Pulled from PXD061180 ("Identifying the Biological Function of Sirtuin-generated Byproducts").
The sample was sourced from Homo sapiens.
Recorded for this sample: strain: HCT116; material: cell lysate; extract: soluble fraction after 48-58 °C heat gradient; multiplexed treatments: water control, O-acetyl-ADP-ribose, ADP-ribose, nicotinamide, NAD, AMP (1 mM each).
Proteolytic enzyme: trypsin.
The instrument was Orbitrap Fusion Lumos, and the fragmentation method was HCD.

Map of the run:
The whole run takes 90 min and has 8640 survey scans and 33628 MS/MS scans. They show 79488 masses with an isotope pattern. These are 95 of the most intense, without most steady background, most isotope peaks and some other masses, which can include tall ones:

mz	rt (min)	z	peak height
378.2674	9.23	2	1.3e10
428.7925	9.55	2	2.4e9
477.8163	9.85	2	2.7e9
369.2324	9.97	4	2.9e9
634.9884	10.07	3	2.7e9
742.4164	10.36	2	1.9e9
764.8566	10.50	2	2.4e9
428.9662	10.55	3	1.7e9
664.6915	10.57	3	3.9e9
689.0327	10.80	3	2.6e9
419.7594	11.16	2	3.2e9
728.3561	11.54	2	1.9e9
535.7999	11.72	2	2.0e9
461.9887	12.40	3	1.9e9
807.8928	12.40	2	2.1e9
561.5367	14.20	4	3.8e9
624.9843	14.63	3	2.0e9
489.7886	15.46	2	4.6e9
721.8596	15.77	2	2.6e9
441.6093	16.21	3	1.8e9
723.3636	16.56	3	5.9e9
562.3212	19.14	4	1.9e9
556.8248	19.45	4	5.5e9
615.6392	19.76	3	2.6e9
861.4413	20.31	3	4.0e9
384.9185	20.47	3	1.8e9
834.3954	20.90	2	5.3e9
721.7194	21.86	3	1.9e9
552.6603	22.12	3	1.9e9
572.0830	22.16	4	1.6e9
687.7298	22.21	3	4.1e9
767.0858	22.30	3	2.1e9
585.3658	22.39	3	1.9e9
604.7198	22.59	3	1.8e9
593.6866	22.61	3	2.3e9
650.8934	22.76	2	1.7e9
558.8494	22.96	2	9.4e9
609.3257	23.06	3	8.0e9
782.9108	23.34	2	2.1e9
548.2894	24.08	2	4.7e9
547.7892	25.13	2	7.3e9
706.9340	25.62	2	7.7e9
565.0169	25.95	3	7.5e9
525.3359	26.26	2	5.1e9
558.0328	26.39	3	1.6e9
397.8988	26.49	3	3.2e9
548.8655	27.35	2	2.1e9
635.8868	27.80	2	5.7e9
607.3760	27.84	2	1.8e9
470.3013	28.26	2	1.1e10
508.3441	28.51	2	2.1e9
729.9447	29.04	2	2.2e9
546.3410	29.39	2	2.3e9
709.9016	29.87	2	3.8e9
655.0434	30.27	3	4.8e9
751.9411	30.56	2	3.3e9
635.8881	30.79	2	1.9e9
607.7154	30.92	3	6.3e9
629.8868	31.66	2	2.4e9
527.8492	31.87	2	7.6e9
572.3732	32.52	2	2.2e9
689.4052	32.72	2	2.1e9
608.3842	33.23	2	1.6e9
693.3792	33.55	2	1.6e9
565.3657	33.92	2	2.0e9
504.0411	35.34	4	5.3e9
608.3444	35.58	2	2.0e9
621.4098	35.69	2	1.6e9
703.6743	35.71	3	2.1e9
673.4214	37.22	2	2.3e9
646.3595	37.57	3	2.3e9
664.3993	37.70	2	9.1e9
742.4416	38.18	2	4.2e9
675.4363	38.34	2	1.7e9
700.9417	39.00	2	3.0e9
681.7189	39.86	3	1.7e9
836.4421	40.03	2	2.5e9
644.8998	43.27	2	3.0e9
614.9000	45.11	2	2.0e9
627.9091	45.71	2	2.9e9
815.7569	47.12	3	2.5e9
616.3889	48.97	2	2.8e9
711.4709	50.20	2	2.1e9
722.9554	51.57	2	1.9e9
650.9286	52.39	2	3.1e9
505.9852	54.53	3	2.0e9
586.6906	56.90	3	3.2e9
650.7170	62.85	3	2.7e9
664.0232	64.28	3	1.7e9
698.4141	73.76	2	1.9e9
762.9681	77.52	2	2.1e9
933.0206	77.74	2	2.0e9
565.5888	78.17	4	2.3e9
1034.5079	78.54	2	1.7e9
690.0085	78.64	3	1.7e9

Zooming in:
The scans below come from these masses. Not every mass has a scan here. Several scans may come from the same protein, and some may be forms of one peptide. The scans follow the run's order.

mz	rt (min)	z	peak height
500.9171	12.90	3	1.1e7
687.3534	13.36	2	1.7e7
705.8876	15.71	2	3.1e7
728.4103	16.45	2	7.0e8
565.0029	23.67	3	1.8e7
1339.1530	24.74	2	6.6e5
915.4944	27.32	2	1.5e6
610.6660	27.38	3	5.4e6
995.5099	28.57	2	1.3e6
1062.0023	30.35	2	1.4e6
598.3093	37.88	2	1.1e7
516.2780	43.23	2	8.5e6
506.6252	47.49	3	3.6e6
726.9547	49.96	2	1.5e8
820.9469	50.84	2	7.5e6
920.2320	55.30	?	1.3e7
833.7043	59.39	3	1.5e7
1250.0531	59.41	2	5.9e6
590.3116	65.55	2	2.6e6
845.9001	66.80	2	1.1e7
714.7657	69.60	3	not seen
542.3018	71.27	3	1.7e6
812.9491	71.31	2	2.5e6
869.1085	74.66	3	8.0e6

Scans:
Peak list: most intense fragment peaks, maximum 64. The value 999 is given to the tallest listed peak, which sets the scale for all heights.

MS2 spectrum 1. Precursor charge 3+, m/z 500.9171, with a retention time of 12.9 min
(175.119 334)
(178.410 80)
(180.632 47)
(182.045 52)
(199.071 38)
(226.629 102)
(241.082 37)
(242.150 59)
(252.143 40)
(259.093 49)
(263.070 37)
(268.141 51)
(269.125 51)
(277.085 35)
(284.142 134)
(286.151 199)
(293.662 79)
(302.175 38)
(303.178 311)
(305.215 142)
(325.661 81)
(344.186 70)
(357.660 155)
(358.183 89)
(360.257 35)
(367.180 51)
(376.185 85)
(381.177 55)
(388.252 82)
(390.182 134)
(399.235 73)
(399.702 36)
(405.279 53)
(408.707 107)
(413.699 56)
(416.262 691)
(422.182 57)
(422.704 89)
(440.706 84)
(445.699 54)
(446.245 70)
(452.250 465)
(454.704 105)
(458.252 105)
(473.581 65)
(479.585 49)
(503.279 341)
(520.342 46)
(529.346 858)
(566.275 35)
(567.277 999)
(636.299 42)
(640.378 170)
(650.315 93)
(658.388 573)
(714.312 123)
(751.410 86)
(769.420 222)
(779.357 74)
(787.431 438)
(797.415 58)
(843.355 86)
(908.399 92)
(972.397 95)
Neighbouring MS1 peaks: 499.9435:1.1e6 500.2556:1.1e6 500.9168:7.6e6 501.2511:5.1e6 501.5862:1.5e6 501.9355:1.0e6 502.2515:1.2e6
Top hit: [+304.2071]-M[+15.9949]DM[+15.9949]EEIIQR (near certain)
Protein: Polyadenylate-binding protein-interacting protein 1 (PAIP1, Q9H074)
Marked peaks: y1 at 175.119 | y2 at 303.178 | y3 at 416.262 | y4 at 529.346 | y5 at 658.388 | y6 at 787.431 | b1 at 452.250 | b2 at 567.277 | b3 at 714.312 | b4 at 843.355 | b5 at 972.397 | y2-NH3 at 286.151 | y3-NH3 at 399.235 | y5-H2O at 640.378 | y6-H2O at 769.420 | b2-CH4SO at 503.279 | b3-CH4SO at 650.315 | b4-CH4SO at 779.357 | b5-CH4SO at 908.399 | precursor-CH4SO+++ at 479.585 | EE-H2O internal at 241.082 | IQ internal at 242.150 | EE internal at 259.093 | DM[+15.9949] internal at 263.070 | M[+15.9949]E internal at 277.085 | cleaved tag at 305.215

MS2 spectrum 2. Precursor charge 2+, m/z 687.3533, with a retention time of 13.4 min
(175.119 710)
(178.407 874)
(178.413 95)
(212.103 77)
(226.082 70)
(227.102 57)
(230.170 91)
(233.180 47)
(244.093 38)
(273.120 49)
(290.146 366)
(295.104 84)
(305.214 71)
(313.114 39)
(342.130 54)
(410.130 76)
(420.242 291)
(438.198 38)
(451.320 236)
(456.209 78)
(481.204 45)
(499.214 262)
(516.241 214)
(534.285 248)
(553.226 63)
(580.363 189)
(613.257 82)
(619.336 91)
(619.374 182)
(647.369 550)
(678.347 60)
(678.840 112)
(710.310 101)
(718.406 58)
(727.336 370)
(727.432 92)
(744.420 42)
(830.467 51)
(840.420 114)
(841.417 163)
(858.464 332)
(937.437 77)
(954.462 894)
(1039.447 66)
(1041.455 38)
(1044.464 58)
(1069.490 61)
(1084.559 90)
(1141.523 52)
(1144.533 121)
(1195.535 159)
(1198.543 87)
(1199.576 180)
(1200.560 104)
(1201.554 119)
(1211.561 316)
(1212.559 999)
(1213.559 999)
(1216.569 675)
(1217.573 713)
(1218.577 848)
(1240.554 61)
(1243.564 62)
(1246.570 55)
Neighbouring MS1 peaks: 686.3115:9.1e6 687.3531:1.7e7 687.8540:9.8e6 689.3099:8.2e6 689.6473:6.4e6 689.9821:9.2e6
Top hit: [+304.2071]-DNLPNPEDR (near certain)
Protein: Serotransferrin (TF, Q29443, Bos taurus), a common contaminant
Marked peaks: y1 at 175.119 | y2 at 290.146 | y4 at 516.241 | y6 at 727.336 | y7 at 840.420 | y8 at 954.462 | b1 at 420.242 | b2 at 534.285 | b3 at 647.369 | b4 at 744.420 | b5 at 858.464 | b7 at 1084.559 | b8 at 1199.576 | y2-NH3 at 273.120 | y4-NH3 at 499.214 | y5-NH3 at 613.257 | y6-NH3 at 710.310 | y8-NH3 at 937.437 | a3 at 619.374 | a5 at 830.467 | precursor-H2O++ at 678.347 | precursor-NH3++ at 678.840 | PED internal at 342.130 | PNPE internal at 438.198 | PNPED internal at 553.226 | cleaved tag at 305.214

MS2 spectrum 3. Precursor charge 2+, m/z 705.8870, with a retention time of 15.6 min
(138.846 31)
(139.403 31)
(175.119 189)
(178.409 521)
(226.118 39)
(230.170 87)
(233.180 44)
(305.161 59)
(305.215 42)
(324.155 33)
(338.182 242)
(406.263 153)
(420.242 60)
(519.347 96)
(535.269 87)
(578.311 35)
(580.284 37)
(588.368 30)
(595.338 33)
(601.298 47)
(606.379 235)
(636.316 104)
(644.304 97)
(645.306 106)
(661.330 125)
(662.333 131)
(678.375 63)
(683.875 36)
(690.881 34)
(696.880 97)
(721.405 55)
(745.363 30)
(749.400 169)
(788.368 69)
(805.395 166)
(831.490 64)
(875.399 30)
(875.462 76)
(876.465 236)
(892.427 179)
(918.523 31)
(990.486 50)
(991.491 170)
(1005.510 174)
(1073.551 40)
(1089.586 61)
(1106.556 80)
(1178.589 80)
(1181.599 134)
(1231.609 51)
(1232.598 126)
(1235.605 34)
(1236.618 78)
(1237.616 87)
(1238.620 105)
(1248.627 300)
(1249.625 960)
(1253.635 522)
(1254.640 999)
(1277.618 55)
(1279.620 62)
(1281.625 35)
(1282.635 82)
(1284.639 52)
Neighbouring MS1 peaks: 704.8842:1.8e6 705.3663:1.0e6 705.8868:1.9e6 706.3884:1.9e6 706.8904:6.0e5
Top hit: [+304.2071]-TISPQSGNFR (near certain)
Protein: Polyadenylate-binding protein-interacting protein 1 (PAIP1, Q9H074)
Marked peaks: y1 at 175.119 | y5 at 580.284 | y7 at 805.395 | y8 at 892.427 | y9 at 1005.510 | b1 at 406.263 | b2 at 519.347 | b3 at 606.379 | b5 at 831.490 | b6 at 918.523 | b8 at 1089.586 | y2-NH3 at 305.161 | y7-NH3 at 788.368 | y8-NH3 at 875.399 | b3-H2O at 588.368 | precursor-H2O++ at 696.880 | cleaved tag at 305.215

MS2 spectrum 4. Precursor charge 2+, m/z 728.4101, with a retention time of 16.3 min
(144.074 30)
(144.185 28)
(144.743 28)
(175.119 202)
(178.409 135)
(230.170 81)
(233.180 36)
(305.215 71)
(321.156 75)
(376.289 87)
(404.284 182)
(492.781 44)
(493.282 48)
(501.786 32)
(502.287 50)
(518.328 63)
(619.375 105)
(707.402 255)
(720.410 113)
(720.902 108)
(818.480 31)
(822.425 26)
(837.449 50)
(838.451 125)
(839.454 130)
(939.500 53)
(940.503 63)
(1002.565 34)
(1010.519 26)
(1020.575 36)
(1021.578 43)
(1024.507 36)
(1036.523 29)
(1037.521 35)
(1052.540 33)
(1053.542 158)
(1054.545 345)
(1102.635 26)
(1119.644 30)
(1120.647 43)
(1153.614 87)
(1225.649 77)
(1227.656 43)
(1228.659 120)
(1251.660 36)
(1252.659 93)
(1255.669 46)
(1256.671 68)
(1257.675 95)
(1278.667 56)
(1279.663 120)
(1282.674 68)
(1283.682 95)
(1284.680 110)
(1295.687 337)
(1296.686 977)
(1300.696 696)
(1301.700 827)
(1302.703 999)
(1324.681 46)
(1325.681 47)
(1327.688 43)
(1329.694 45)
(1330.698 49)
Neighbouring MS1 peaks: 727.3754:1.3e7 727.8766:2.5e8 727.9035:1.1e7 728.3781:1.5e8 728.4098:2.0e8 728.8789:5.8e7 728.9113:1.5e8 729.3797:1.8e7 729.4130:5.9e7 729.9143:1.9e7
Top hit: [+304.2071]-VNTPTTTVYR (very likely)
Protein: Threonine--tRNA ligase 1, cytoplasmic (TARS1, P26639)
Marked peaks: y1 at 175.119 | y7 at 837.449 | y9 at 1052.540 | b1 at 404.284 | b2 at 518.328 | b3 at 619.375 | y2-NH3 at 321.156 | a1 at 376.289 | cleaved tag at 305.215

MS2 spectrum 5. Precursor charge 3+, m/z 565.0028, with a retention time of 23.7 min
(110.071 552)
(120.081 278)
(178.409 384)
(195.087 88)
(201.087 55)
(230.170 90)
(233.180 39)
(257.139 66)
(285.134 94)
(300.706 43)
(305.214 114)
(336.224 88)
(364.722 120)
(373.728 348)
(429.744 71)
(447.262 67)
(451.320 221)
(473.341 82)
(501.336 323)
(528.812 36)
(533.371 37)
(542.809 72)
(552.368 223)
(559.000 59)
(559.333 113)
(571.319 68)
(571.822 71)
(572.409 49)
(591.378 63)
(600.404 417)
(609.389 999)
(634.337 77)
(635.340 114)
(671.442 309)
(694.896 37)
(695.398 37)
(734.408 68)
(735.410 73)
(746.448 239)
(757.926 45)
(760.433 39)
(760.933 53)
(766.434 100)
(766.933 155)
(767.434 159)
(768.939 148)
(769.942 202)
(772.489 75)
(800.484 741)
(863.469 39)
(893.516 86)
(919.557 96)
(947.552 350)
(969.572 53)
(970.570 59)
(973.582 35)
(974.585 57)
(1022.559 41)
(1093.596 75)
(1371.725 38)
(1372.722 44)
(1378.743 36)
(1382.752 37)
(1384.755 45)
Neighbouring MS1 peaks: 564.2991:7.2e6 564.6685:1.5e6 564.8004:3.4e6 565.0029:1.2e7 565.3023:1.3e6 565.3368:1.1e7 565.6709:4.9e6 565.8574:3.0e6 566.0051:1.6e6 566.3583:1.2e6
Top hit: [+304.2071]-PVVAEFHGTK[+304.2071] (near certain)
Protein: Serotransferrin (TF, Q29443, Bos taurus), a common contaminant
Marked peaks: y1 at 451.320 | y2 at 552.368 | y3 at 609.389 | y4 at 746.448 | y4++ at 373.728 | y5 at 893.516 | y5++ at 447.262 | y6 at 1022.559 | y7 at 1093.596 | b2 at 501.336 | b3 at 600.404 | b4 at 671.442 | b5 at 800.484 | b6 at 947.552 | b7++ at 542.809 | b8++ at 571.319 | y3-H2O at 591.378 | y4-H2O++ at 364.722 | a2 at 473.341 | a3 at 572.409 | a5 at 772.489 | a6 at 919.557 | precursor-H2O+++ at 559.000 | HG internal at 195.087 | AE internal at 201.087 | FH-CO internal at 257.139 | FH internal at 285.134 | Imm-H at 110.071 | Imm-F at 120.081 | cleaved tag at 305.214 | precursor-H2O+++ iso1 at 559.333 | b8++ iso1 at 571.822

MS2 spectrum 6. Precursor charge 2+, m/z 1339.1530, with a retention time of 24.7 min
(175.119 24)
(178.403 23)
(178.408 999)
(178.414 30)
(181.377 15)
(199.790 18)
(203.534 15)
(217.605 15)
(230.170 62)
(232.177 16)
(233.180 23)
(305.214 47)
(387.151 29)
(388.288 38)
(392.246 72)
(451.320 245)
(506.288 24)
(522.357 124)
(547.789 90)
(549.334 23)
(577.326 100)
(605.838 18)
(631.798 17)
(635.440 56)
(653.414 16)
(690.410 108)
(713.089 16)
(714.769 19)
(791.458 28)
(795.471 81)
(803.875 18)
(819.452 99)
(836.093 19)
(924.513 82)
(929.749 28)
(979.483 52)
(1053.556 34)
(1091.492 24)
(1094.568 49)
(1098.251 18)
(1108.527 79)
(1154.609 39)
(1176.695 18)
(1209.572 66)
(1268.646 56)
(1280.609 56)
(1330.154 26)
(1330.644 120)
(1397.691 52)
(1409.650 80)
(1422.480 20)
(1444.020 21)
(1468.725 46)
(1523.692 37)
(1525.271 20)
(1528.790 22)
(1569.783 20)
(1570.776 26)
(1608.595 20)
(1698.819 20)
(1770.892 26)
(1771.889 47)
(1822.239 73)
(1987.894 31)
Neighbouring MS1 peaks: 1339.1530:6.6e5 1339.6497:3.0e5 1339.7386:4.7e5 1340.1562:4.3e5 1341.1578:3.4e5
Top hit: [+304.2071]-SGGAIEC[+57.0215]ETAENTEEC[+57.0215]IAK[+304.2071] (near certain)
Protein: Serotransferrin (TF, Q29443, Bos taurus), a common contaminant
Marked peaks: y1 at 451.320 | y2 at 522.357 | y3 at 635.440 | y4 at 795.471 | y5 at 924.513 | y6 at 1053.556 | y7 at 1154.609 | y8 at 1268.646 | y9 at 1397.691 | y10 at 1468.725 | y11 at 1569.783 | y12 at 1698.819 | y14 at 1987.894 | b1 at 392.246 | b3 at 506.288 | b4 at 577.326 | b5 at 690.410 | b6 at 819.452 | b7 at 979.483 | b8 at 1108.527 | b9 at 1209.572 | b10 at 1280.609 | b11 at 1409.650 | b12 at 1523.692 | a4 at 549.334 | a6 at 791.458 | precursor-H2O++ at 1330.154 | precursor-NH3++ at 1330.644 | cleaved tag at 305.214 | y11 iso1 at 1570.776

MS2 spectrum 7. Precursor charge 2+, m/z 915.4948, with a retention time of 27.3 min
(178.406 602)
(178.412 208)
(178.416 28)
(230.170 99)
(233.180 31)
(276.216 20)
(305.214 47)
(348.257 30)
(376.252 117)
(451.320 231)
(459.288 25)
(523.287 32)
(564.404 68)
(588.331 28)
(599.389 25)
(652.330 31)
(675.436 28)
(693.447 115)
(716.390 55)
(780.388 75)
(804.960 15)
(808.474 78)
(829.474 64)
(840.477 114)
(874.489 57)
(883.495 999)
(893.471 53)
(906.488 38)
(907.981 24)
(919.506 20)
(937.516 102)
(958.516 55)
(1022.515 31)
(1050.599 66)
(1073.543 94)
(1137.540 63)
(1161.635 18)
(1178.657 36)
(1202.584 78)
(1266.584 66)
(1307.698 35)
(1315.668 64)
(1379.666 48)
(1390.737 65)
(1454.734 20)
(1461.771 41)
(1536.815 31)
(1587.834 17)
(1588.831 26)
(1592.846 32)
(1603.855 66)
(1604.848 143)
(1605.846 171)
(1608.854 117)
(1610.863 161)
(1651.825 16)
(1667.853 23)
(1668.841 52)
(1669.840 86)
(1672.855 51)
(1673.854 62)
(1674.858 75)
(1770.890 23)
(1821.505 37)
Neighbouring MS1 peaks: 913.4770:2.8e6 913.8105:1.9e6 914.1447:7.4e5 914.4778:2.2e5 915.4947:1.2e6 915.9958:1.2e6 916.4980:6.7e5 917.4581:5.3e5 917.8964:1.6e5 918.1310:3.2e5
Top hit: [+304.2071]-AM[+15.9949]EQIEDEIK[+304.2071] (near certain)
Protein: Threonine--tRNA ligase 1, cytoplasmic (TARS1, P26639)
Marked peaks: y1 at 451.320 | y2 at 564.404 | y3 at 693.447 | y4 at 808.474 | y5 at 937.516 | y6 at 1050.599 | y7 at 1178.657 | y8 at 1307.698 | y9 at 1454.734 | b1 at 376.252 | b2 at 523.287 | b3 at 652.330 | b4 at 780.388 | b5 at 893.471 | b6 at 1022.515 | b7 at 1137.540 | b8 at 1266.584 | b9 at 1379.666 | y3-H2O at 675.436 | y5-H2O at 919.506 | y7-NH3 at 1161.635 | y9-CH4SO at 1390.737 | b2-CH4SO at 459.288 | b3-CH4SO at 588.331 | b4-CH4SO at 716.390 | b5-CH4SO at 829.474 | b6-CH4SO at 958.516 | b7-CH4SO at 1073.543 | b8-CH4SO at 1202.584 | b9-CH4SO at 1315.668 | a1 at 348.257 | precursor-CH4SO++ at 883.495 | precursor-H2O++ at 906.488 | cleaved tag at 305.214

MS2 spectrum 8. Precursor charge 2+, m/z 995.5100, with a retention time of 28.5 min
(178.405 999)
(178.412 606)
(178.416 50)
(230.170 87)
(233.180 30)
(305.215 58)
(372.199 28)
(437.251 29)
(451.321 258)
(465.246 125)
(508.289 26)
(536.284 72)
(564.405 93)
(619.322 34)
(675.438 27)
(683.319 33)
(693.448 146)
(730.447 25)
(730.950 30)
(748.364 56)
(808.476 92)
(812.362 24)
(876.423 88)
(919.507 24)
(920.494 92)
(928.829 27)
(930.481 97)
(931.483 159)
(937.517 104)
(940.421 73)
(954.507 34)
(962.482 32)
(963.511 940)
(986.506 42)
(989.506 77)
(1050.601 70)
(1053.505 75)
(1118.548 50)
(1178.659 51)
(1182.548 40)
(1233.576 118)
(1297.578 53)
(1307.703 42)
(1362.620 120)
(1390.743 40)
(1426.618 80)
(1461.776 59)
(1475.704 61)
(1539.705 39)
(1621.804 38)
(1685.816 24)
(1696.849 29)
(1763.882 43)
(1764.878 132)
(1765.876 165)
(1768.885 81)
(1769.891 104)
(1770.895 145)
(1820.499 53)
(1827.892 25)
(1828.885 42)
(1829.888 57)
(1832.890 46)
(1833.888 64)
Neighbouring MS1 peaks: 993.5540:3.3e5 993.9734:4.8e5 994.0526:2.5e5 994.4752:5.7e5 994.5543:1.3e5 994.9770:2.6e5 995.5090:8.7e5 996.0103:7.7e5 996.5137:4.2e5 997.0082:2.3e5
Compared with scan 7, this peptide measures about 160.03 Da heavier. Shared peaks include scan 7's y1, y2, y3, y4, y5, y6, y7 and y8. Shifted by that mass: that scan's b1 to 536.284 (b2 here), b2 to 683.319 (b3 here), b3 to 812.362 (b4 here), b4 to 940.421 (b5 here), b5 to 1053.505 (b6 here).
Top hit: [+304.2071]-C[+57.0215]AM[+15.9949]EQIEDEIK[+304.2071] (near certain)
Protein: Threonine--tRNA ligase 1, cytoplasmic (TARS1, P26639)
Marked peaks: y1 at 451.321 | y2 at 564.405 | y3 at 693.448 | y4 at 808.476 | y5 at 937.517 | y6 at 1050.601 | y7 at 1178.659 | y8 at 1307.703 | b1 at 465.246 | b2 at 536.284 | b3 at 683.319 | b4 at 812.362 | b5 at 940.421 | b6 at 1053.505 | b7 at 1182.548 | b8 at 1297.578 | b9 at 1426.618 | b10 at 1539.705 | y3-H2O at 675.438 | y5-H2O at 919.507 | y5-NH3 at 920.494 | y9-CH4SO at 1390.743 | y10-CH4SO at 1461.776 | b3-CH4SO at 619.322 | b4-CH4SO at 748.364 | b5-CH4SO at 876.423 | b6-CH4SO at 989.506 | b7-CH4SO at 1118.548 | b8-CH4SO at 1233.576 | b9-CH4SO at 1362.620 | b10-CH4SO at 1475.704 | a1 at 437.251 | a2 at 508.289 | precursor-CH4SO++ at 963.511 | precursor-H2O++ at 986.506 | cleaved tag at 305.215

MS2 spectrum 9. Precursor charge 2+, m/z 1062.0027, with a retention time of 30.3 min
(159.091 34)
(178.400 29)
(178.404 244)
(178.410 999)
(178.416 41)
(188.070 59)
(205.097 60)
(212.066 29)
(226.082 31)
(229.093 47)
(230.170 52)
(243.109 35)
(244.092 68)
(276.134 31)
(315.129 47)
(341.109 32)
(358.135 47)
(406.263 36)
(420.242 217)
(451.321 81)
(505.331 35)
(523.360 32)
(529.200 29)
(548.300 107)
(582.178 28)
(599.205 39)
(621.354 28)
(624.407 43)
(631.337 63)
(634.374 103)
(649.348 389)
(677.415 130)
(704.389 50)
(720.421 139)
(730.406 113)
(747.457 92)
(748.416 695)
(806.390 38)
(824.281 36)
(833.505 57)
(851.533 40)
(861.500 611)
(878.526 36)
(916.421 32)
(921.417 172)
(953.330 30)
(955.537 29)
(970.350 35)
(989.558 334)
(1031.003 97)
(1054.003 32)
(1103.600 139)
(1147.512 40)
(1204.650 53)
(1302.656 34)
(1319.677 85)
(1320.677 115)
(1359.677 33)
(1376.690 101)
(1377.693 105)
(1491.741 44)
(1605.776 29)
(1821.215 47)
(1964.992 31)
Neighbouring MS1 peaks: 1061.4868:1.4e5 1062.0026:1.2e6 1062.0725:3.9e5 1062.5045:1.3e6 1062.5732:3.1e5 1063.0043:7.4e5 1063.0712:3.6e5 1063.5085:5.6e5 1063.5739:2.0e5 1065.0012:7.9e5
Top hit: [+304.2071]-DQTVIQNTDGNNNEAW (near certain)
Protein: Serotransferrin (TF, Q29443, Bos taurus), a common contaminant
Marked peaks: y1 at 205.097 | y2 at 276.134 | b1 at 420.242 | b2 at 548.300 | b3 at 649.348 | b4 at 748.416 | b5 at 861.500 | b6 at 989.558 | b7 at 1103.600 | b8 at 1204.650 | b9 at 1319.677 | b10 at 1376.690 | b3-H2O at 631.337 | b4-H2O at 730.406 | b9-NH3 at 1302.656 | b10-NH3 at 1359.677 | a3 at 621.354 | a4 at 720.421 | a5 at 833.505 | NE-H2O internal at 226.082 | NN internal at 229.093 | QN internal at 243.109 | NE internal at 244.092 | NEA internal at 315.129 | NNE internal at 358.135 | Imm-W at 159.091 | b9 iso1 at 1320.677 | b10 iso1 at 1377.693

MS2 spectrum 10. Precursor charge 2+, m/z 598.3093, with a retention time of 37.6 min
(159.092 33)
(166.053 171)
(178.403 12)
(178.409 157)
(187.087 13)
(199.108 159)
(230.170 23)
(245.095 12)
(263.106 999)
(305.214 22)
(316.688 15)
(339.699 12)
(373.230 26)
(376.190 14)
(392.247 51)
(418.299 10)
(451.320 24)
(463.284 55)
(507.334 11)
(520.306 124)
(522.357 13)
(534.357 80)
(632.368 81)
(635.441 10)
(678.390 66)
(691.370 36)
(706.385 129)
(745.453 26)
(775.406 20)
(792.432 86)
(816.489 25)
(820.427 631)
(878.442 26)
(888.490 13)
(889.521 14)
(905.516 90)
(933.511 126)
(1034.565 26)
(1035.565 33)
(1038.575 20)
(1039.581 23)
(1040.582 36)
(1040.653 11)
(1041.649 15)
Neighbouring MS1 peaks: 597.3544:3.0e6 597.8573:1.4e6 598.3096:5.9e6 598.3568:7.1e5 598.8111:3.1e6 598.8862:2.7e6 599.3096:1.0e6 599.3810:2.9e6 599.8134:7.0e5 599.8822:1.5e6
Top hit: [+304.2071]-SAGWNIPM[+15.9949] (near certain)
Protein: Serotransferrin (TF, Q29443, Bos taurus), a common contaminant
Marked peaks: y1 at 166.053 | y2 at 263.106 | y3 at 376.190 | b1 at 392.247 | b2 at 463.284 | b3 at 520.306 | b4 at 706.385 | b5 at 820.427 | b6 at 933.511 | y2-CH4SO at 199.108 | y2-H2O at 245.095 | a4 at 678.390 | a5 at 792.432 | a6 at 905.516 | Imm-W at 159.092 | cleaved tag at 305.214

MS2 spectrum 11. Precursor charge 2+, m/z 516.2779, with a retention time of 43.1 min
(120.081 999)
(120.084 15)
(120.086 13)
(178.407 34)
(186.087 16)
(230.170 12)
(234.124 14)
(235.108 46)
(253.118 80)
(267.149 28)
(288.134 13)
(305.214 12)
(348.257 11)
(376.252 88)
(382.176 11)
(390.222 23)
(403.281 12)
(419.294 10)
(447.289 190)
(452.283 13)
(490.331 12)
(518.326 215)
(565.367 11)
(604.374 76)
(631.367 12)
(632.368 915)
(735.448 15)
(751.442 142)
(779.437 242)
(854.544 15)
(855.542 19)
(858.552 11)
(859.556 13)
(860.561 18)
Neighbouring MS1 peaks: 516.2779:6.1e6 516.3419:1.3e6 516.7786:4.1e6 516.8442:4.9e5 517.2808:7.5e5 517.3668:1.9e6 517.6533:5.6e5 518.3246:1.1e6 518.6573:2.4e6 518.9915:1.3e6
Top hit: [+304.2071]-AAANFFS (very likely)
Protein: Serotransferrin (TF, Q29443, Bos taurus), a common contaminant
Marked peaks: y2 at 253.118 | b1 at 376.252 | b2 at 447.289 | b3 at 518.326 | b4 at 632.368 | b5 at 779.437 | y2-H2O at 235.108 | y3-H2O at 382.176 | a1 at 348.257 | a2 at 419.294 | a3 at 490.331 | a4 at 604.374 | a5 at 751.442 | AN internal at 186.087 | Imm-F at 120.081 | cleaved tag at 305.214

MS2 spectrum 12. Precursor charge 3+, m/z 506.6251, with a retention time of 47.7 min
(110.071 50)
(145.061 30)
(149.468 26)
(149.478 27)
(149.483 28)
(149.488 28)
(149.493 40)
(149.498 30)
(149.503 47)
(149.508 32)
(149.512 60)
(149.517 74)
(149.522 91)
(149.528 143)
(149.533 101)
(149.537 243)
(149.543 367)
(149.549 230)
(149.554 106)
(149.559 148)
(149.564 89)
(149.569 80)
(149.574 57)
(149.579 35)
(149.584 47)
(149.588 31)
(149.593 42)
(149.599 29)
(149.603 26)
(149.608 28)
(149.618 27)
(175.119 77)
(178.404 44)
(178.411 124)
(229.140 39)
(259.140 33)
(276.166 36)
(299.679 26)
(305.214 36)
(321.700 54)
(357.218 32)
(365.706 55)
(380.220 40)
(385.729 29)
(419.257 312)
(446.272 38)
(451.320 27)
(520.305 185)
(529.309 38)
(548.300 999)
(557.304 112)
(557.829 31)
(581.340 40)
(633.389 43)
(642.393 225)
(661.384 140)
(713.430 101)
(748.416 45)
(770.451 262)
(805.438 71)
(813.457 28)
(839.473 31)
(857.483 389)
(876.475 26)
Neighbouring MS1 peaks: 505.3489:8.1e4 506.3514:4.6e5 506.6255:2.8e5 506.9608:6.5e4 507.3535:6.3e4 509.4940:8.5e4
Top hit: [+304.2071]-NELSGALT[-18.0106]GLTR (very likely)
Protein: Threonine--tRNA ligase 1, cytoplasmic (TARS1, P26639)
Marked peaks: y1 at 175.119 | y2 at 276.166 | y4 at 446.272 | y5 at 529.309 | y6 at 642.393 | y6++ at 321.700 | y7 at 713.430 | y7++ at 357.218 | y8 at 770.451 | y8++ at 385.729 | y9 at 857.483 | b1 at 419.257 | b2 at 548.300 | b3 at 661.384 | b4 at 748.416 | b5 at 805.438 | b6 at 876.475 | y2-NH3 at 259.140 | y9-H2O at 839.473 | a2 at 520.305 | a3 at 633.389 | SG internal at 145.061 | cleaved tag at 305.214

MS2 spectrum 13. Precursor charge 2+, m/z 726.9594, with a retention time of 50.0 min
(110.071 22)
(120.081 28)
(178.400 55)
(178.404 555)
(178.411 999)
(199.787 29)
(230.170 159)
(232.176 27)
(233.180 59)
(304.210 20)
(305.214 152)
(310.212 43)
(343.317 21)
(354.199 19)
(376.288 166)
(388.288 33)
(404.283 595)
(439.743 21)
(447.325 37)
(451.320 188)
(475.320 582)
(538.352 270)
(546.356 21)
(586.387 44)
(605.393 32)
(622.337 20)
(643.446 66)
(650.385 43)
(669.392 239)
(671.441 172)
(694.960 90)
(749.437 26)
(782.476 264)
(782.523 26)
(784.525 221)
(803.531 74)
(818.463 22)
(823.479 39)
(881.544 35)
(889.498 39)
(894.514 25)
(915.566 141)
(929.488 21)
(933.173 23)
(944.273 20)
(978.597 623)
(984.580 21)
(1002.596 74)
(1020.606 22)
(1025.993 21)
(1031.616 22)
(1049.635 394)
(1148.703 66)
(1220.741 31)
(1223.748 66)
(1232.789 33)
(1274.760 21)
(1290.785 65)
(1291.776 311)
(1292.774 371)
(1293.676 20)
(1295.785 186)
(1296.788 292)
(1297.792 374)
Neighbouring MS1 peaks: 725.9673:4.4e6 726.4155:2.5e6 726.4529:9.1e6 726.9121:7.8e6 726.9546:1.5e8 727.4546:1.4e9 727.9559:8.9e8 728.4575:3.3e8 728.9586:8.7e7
Top hit: [+304.2071]-VAPVLMSK[+304.2071] (near certain)
Protein: Polyadenylate-binding protein-interacting protein 1 (PAIP1, Q9H074)
Marked peaks: y1 at 451.320 | y2 at 538.352 | y3 at 669.392 | y4 at 782.476 | y5 at 881.544 | y6 at 978.597 | y7 at 1049.635 | b1 at 404.283 | b2 at 475.320 | b4 at 671.441 | b5 at 784.525 | b6 at 915.566 | b7 at 1002.596 | y7-H2O at 1031.616 | b7-H2O at 984.580 | a1 at 376.288 | a2 at 447.325 | a4 at 643.446 | PVL internal at 310.212 | cleaved tag at 305.214

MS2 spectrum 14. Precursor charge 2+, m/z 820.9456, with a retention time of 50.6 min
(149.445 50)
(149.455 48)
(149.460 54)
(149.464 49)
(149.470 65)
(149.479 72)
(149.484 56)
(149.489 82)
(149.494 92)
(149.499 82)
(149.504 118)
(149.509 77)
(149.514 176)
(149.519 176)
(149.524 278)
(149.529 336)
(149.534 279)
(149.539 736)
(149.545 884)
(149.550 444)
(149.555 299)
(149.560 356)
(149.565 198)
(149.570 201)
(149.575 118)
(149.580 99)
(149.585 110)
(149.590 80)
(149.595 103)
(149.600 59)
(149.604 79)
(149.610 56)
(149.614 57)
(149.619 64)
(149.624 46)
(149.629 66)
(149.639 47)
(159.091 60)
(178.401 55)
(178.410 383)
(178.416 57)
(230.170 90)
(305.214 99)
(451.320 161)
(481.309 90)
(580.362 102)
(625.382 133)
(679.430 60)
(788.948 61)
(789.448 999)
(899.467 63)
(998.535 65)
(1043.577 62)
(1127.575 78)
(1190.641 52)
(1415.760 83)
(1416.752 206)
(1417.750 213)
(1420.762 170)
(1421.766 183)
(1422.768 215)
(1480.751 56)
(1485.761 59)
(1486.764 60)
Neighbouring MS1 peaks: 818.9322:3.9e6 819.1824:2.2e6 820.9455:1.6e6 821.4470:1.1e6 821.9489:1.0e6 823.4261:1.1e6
Top hit: [+304.2071]-M[+15.9949]FSFEVEK[+304.2071] (long shot)
Protein: Threonine--tRNA ligase 1, cytoplasmic (TARS1, P26639), if the peptide is right
Marked peaks: y1 at 451.320 | y2 at 580.362 | y3 at 679.430 | precursor-CH4SO++ at 788.948 | cleaved tag at 305.214

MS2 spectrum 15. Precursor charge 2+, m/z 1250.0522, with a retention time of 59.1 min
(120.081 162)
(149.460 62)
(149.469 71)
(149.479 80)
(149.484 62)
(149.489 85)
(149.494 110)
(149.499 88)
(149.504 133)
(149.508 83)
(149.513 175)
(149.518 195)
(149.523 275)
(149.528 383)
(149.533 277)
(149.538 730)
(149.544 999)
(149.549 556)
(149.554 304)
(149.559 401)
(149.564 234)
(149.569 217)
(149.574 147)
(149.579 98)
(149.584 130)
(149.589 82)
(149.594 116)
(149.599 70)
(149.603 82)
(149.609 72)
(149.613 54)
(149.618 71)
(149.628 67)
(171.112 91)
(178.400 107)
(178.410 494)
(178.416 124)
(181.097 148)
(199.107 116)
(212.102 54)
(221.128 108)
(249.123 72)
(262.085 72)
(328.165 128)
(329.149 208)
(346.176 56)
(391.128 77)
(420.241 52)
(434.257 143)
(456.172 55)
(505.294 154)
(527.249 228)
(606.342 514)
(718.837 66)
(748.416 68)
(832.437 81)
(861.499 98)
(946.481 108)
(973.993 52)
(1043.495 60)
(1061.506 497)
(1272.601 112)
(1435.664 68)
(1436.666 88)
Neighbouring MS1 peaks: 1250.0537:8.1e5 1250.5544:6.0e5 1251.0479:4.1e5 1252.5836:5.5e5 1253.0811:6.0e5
Top hit: [+304.2071]-EATPENDPNYFM[+15.9949]NEPTFY (near certain)
Protein: Polyadenylate-binding protein-interacting protein 1 (PAIP1, Q9H074)
Marked peaks: y2 at 329.149 | y4 at 527.249 | b1 at 434.257 | b2 at 505.294 | b3 at 606.342 | b5 at 832.437 | b6 at 946.481 | b7 at 1061.506 | b9 at 1272.601 | b10 at 1435.664 | b7-H2O at 1043.495 | PTF-H2O internal at 328.165 | PTF internal at 346.176 | M[+15.9949]NE internal at 391.128 | PEND internal at 456.172 | Imm-F at 120.081 | b10 iso1 at 1436.666

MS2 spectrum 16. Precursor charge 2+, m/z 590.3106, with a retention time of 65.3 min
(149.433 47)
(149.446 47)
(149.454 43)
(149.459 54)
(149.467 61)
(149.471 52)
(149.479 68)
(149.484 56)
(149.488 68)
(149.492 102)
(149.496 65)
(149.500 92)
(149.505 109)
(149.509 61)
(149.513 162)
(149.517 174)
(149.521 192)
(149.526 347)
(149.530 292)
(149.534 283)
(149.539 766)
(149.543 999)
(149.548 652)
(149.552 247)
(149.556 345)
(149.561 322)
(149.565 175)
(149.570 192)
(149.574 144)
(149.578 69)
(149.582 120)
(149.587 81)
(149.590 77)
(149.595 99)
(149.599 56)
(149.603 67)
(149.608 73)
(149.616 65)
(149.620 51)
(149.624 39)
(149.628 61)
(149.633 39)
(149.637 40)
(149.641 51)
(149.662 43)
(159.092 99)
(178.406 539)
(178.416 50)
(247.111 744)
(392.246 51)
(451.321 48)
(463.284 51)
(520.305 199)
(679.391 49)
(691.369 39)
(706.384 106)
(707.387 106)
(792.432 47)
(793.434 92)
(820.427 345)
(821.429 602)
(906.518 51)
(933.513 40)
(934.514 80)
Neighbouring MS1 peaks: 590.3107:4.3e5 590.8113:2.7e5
Compared with scan 10, the neutral mass is about 16.00 Da lighter. The peaks in common include scan 10's b1, b2, b3, b4, b5 and b6. Shifted by that mass: that scan's y2 to 247.111.
Top hit: [+304.2071]-SAGWNIPM (near certain)
Protein: Serotransferrin (TF, Q29443, Bos taurus), a common contaminant
Marked peaks: y2 at 247.111 | b1 at 392.246 | b2 at 463.284 | b3 at 520.305 | b4 at 706.384 | b5 at 820.427 | b6 at 933.513 | a5 at 792.432 | Imm-W at 159.092

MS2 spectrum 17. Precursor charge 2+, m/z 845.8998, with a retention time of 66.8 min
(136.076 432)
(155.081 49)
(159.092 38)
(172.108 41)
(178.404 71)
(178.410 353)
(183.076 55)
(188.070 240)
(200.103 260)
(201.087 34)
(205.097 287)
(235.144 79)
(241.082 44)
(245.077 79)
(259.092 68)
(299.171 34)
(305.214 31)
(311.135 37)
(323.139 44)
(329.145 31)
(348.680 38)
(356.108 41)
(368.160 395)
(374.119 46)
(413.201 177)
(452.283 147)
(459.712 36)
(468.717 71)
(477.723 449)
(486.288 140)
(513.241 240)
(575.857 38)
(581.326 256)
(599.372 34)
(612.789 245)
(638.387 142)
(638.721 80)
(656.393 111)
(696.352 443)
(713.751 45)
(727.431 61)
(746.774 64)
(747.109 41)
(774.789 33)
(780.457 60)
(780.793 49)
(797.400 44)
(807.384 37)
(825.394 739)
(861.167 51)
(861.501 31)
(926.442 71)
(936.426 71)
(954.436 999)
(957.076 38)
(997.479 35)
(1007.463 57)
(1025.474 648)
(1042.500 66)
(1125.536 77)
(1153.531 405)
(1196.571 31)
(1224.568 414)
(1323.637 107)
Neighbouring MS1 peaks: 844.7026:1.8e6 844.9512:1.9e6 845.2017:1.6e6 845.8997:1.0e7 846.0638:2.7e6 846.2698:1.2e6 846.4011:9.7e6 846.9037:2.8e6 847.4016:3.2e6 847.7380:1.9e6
Top hit: [+304.2071]-FEDEEAQAVYW (near certain)
Protein: Threonine--tRNA ligase 1, cytoplasmic (TARS1, P26639)
Marked peaks: y1 at 205.097 | y2 at 368.160 | b1 at 452.283 | b2 at 581.326 | b3 at 696.352 | b4 at 825.394 | b5 at 954.436 | b6 at 1025.474 | b7 at 1153.531 | b8 at 1224.568 | b9 at 1323.637 | b4-H2O at 807.384 | b5-H2O at 936.426 | b6-H2O at 1007.463 | a4 at 797.400 | a5 at 926.442 | a6 at 997.479 | a7 at 1125.536 | a8 at 1196.571 | AQ-CO internal at 172.108 | EA-H2O internal at 183.076 | AQ internal at 200.103 | EA internal at 201.087 | EE-H2O internal at 241.082 | ED internal at 245.077 | EE internal at 259.092 | QAV internal at 299.171 | EAQ-H2O internal at 311.135 | EAQ internal at 329.145 | EDE-H2O internal at 356.108 | EDE internal at 374.119 | Imm-Y at 136.076 | Imm-W at 159.092 | cleaved tag at 305.214

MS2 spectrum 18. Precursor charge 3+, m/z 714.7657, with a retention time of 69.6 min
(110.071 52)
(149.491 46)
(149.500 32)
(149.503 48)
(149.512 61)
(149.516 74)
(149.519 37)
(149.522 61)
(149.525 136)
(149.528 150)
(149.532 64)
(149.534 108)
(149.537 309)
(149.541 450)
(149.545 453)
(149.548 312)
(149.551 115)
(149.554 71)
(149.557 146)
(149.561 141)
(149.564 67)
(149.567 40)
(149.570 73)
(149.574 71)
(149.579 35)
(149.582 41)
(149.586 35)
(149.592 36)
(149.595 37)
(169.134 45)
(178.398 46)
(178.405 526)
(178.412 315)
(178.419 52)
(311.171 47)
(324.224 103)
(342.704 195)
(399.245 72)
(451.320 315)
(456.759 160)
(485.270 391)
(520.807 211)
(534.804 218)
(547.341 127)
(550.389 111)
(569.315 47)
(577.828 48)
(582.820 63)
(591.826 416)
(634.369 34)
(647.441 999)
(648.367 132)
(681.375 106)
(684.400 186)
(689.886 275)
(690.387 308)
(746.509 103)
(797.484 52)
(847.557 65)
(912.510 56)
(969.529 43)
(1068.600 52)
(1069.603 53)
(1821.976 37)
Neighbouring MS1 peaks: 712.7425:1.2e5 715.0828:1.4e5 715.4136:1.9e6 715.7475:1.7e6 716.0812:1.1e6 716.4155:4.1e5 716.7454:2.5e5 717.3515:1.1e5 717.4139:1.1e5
Top hit: [+304.2071]-LEHIDGVNLTVPVK[+304.2071] (near certain)
Protein: Mitochondrial mRNA pseudouridine synthase RPUSD3 (RPUSD3, Q6P087)
Marked peaks: y1 at 451.320 | y2 at 550.389 | y3 at 647.441 | y3++ at 324.224 | y4 at 746.509 | y5 at 847.557 | b2 at 547.341 | b3 at 684.400 | b3++ at 342.704 | b4 at 797.484 | b4++ at 399.245 | b5 at 912.510 | b5++ at 456.759 | b6 at 969.529 | b6++ at 485.270 | b7 at 1068.600 | b7++ at 534.804 | b8++ at 591.826 | b9++ at 648.367 | b8-H2O++ at 582.820 | b10-H2O++ at 689.886 | Imm-H at 110.071 | b10-H2O++ iso1 at 690.387 | b7 iso1 at 1069.603

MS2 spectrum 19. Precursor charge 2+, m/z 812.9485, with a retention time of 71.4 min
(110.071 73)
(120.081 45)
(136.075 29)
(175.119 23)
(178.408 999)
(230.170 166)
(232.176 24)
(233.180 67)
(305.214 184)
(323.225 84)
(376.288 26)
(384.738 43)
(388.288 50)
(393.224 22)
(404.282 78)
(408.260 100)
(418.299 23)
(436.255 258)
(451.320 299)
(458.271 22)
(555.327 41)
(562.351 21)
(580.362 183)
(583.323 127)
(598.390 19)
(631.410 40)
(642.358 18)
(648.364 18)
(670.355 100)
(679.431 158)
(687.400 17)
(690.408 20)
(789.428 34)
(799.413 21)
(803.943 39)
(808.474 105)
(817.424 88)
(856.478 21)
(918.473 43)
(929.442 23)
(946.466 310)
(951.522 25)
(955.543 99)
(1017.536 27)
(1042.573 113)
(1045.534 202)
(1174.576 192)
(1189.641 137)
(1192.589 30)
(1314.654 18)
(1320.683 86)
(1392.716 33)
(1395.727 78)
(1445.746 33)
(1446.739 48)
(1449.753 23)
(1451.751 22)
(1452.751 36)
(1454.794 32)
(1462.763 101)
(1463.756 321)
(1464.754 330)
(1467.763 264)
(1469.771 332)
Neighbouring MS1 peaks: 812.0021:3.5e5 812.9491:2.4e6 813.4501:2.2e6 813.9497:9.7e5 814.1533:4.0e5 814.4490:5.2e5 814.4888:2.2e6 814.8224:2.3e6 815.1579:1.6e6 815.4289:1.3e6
Top hit: [+304.2071]-MFSFEVEK[+304.2071] (near certain)
Protein: Threonine--tRNA ligase 1, cytoplasmic (TARS1, P26639)
Marked peaks: y1 at 451.320 | y2 at 580.362 | y3 at 679.431 | y4 at 808.474 | y5 at 955.543 | y6 at 1042.573 | y7 at 1189.641 | b1 at 436.255 | b2 at 583.323 | b3 at 670.355 | b4 at 817.424 | b5 at 946.466 | b6 at 1045.534 | b7 at 1174.576 | y2-H2O at 562.351 | b4-H2O at 799.413 | a1 at 408.260 | a2 at 555.327 | a3 at 642.358 | a4 at 789.428 | a5 at 918.473 | a6 at 1017.536 | precursor-H2O++ at 803.943 | Imm-F at 120.081 | cleaved tag at 305.214

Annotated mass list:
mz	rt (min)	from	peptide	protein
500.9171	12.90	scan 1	[+304.2071]-M[+15.9949]DM[+15.9949]EEIIQR	PAIP1
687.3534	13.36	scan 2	[+304.2071]-DNLPNPEDR	TF of Bos taurus, a contaminant
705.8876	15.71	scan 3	[+304.2071]-TISPQSGNFR	PAIP1
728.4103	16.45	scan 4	[+304.2071]-VNTPTTTVYR	TARS1
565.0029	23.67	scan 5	[+304.2071]-PVVAEFHGTK[+304.2071]	TF of Bos taurus, a contaminant
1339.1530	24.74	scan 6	[+304.2071]-SGGAIEC[+57.0215]ETAENTEEC[+57.0215]IAK[+304.2071]	TF of Bos taurus, a contaminant
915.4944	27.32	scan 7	[+304.2071]-AM[+15.9949]EQIEDEIK[+304.2071]	TARS1
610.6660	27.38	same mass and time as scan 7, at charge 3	[+304.2071]-AM[+15.9949]EQIEDEIK[+304.2071]	TARS1
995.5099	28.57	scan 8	[+304.2071]-C[+57.0215]AM[+15.9949]EQIEDEIK[+304.2071]	TARS1
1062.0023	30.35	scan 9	[+304.2071]-DQTVIQNTDGNNNEAW	TF of Bos taurus, a contaminant
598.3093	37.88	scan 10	[+304.2071]-SAGWNIPM[+15.9949]	TF of Bos taurus, a contaminant
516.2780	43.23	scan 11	[+304.2071]-AAANFFS	TF of Bos taurus, a contaminant
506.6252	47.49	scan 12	[+304.2071]-NELSGALT[-18.0106]GLTR	TARS1
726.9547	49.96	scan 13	[+304.2071]-VAPVLMSK[+304.2071]	PAIP1
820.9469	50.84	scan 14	[+304.2071]-M[+15.9949]FSFEVEK[+304.2071] (only a guess)	TARS1, if the peptide is right
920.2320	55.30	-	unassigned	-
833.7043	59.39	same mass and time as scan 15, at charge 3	[+304.2071]-EATPENDPNYFM[+15.9949]NEPTFY	PAIP1
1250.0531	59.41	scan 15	[+304.2071]-EATPENDPNYFM[+15.9949]NEPTFY	PAIP1
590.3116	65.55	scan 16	[+304.2071]-SAGWNIPM	TF of Bos taurus, a contaminant
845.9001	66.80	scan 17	[+304.2071]-FEDEEAQAVYW	TARS1
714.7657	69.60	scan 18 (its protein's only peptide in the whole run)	[+304.2071]-LEHIDGVNLTVPVK[+304.2071]	RPUSD3 (rests on one peptide)
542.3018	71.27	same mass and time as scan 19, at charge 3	[+304.2071]-MFSFEVEK[+304.2071]	TARS1
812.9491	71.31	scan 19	[+304.2071]-MFSFEVEK[+304.2071]	TARS1
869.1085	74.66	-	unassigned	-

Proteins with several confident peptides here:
- Scans 1, 3, 13 and 15: 4 peptides of Polyadenylate-binding protein-interacting protein 1 (PAIP1, Q9H074). These scans cover residues 120-127, 230-239, 340-348 and 388-405 of its 479 residues.
- Scans 2, 5, 6, 9, 10, 11 and 16: 6 peptides of Serotransferrin (TF, Q29443, Bos taurus), a common contaminant. These scans cover residues 97-106, 143-150, 167-173, 235-243, 384-402 and 561-576 of its 704 residues.
- Scans 4, 7, 8, 12, 17 and 19: 6 peptides of Threonine--tRNA ligase 1, cytoplasmic (TARS1, P26639). These scans cover residues 144-154, 244-253, 396-403, 443-454 and 467-477 of its 723 residues. Scan 14 may belong here too.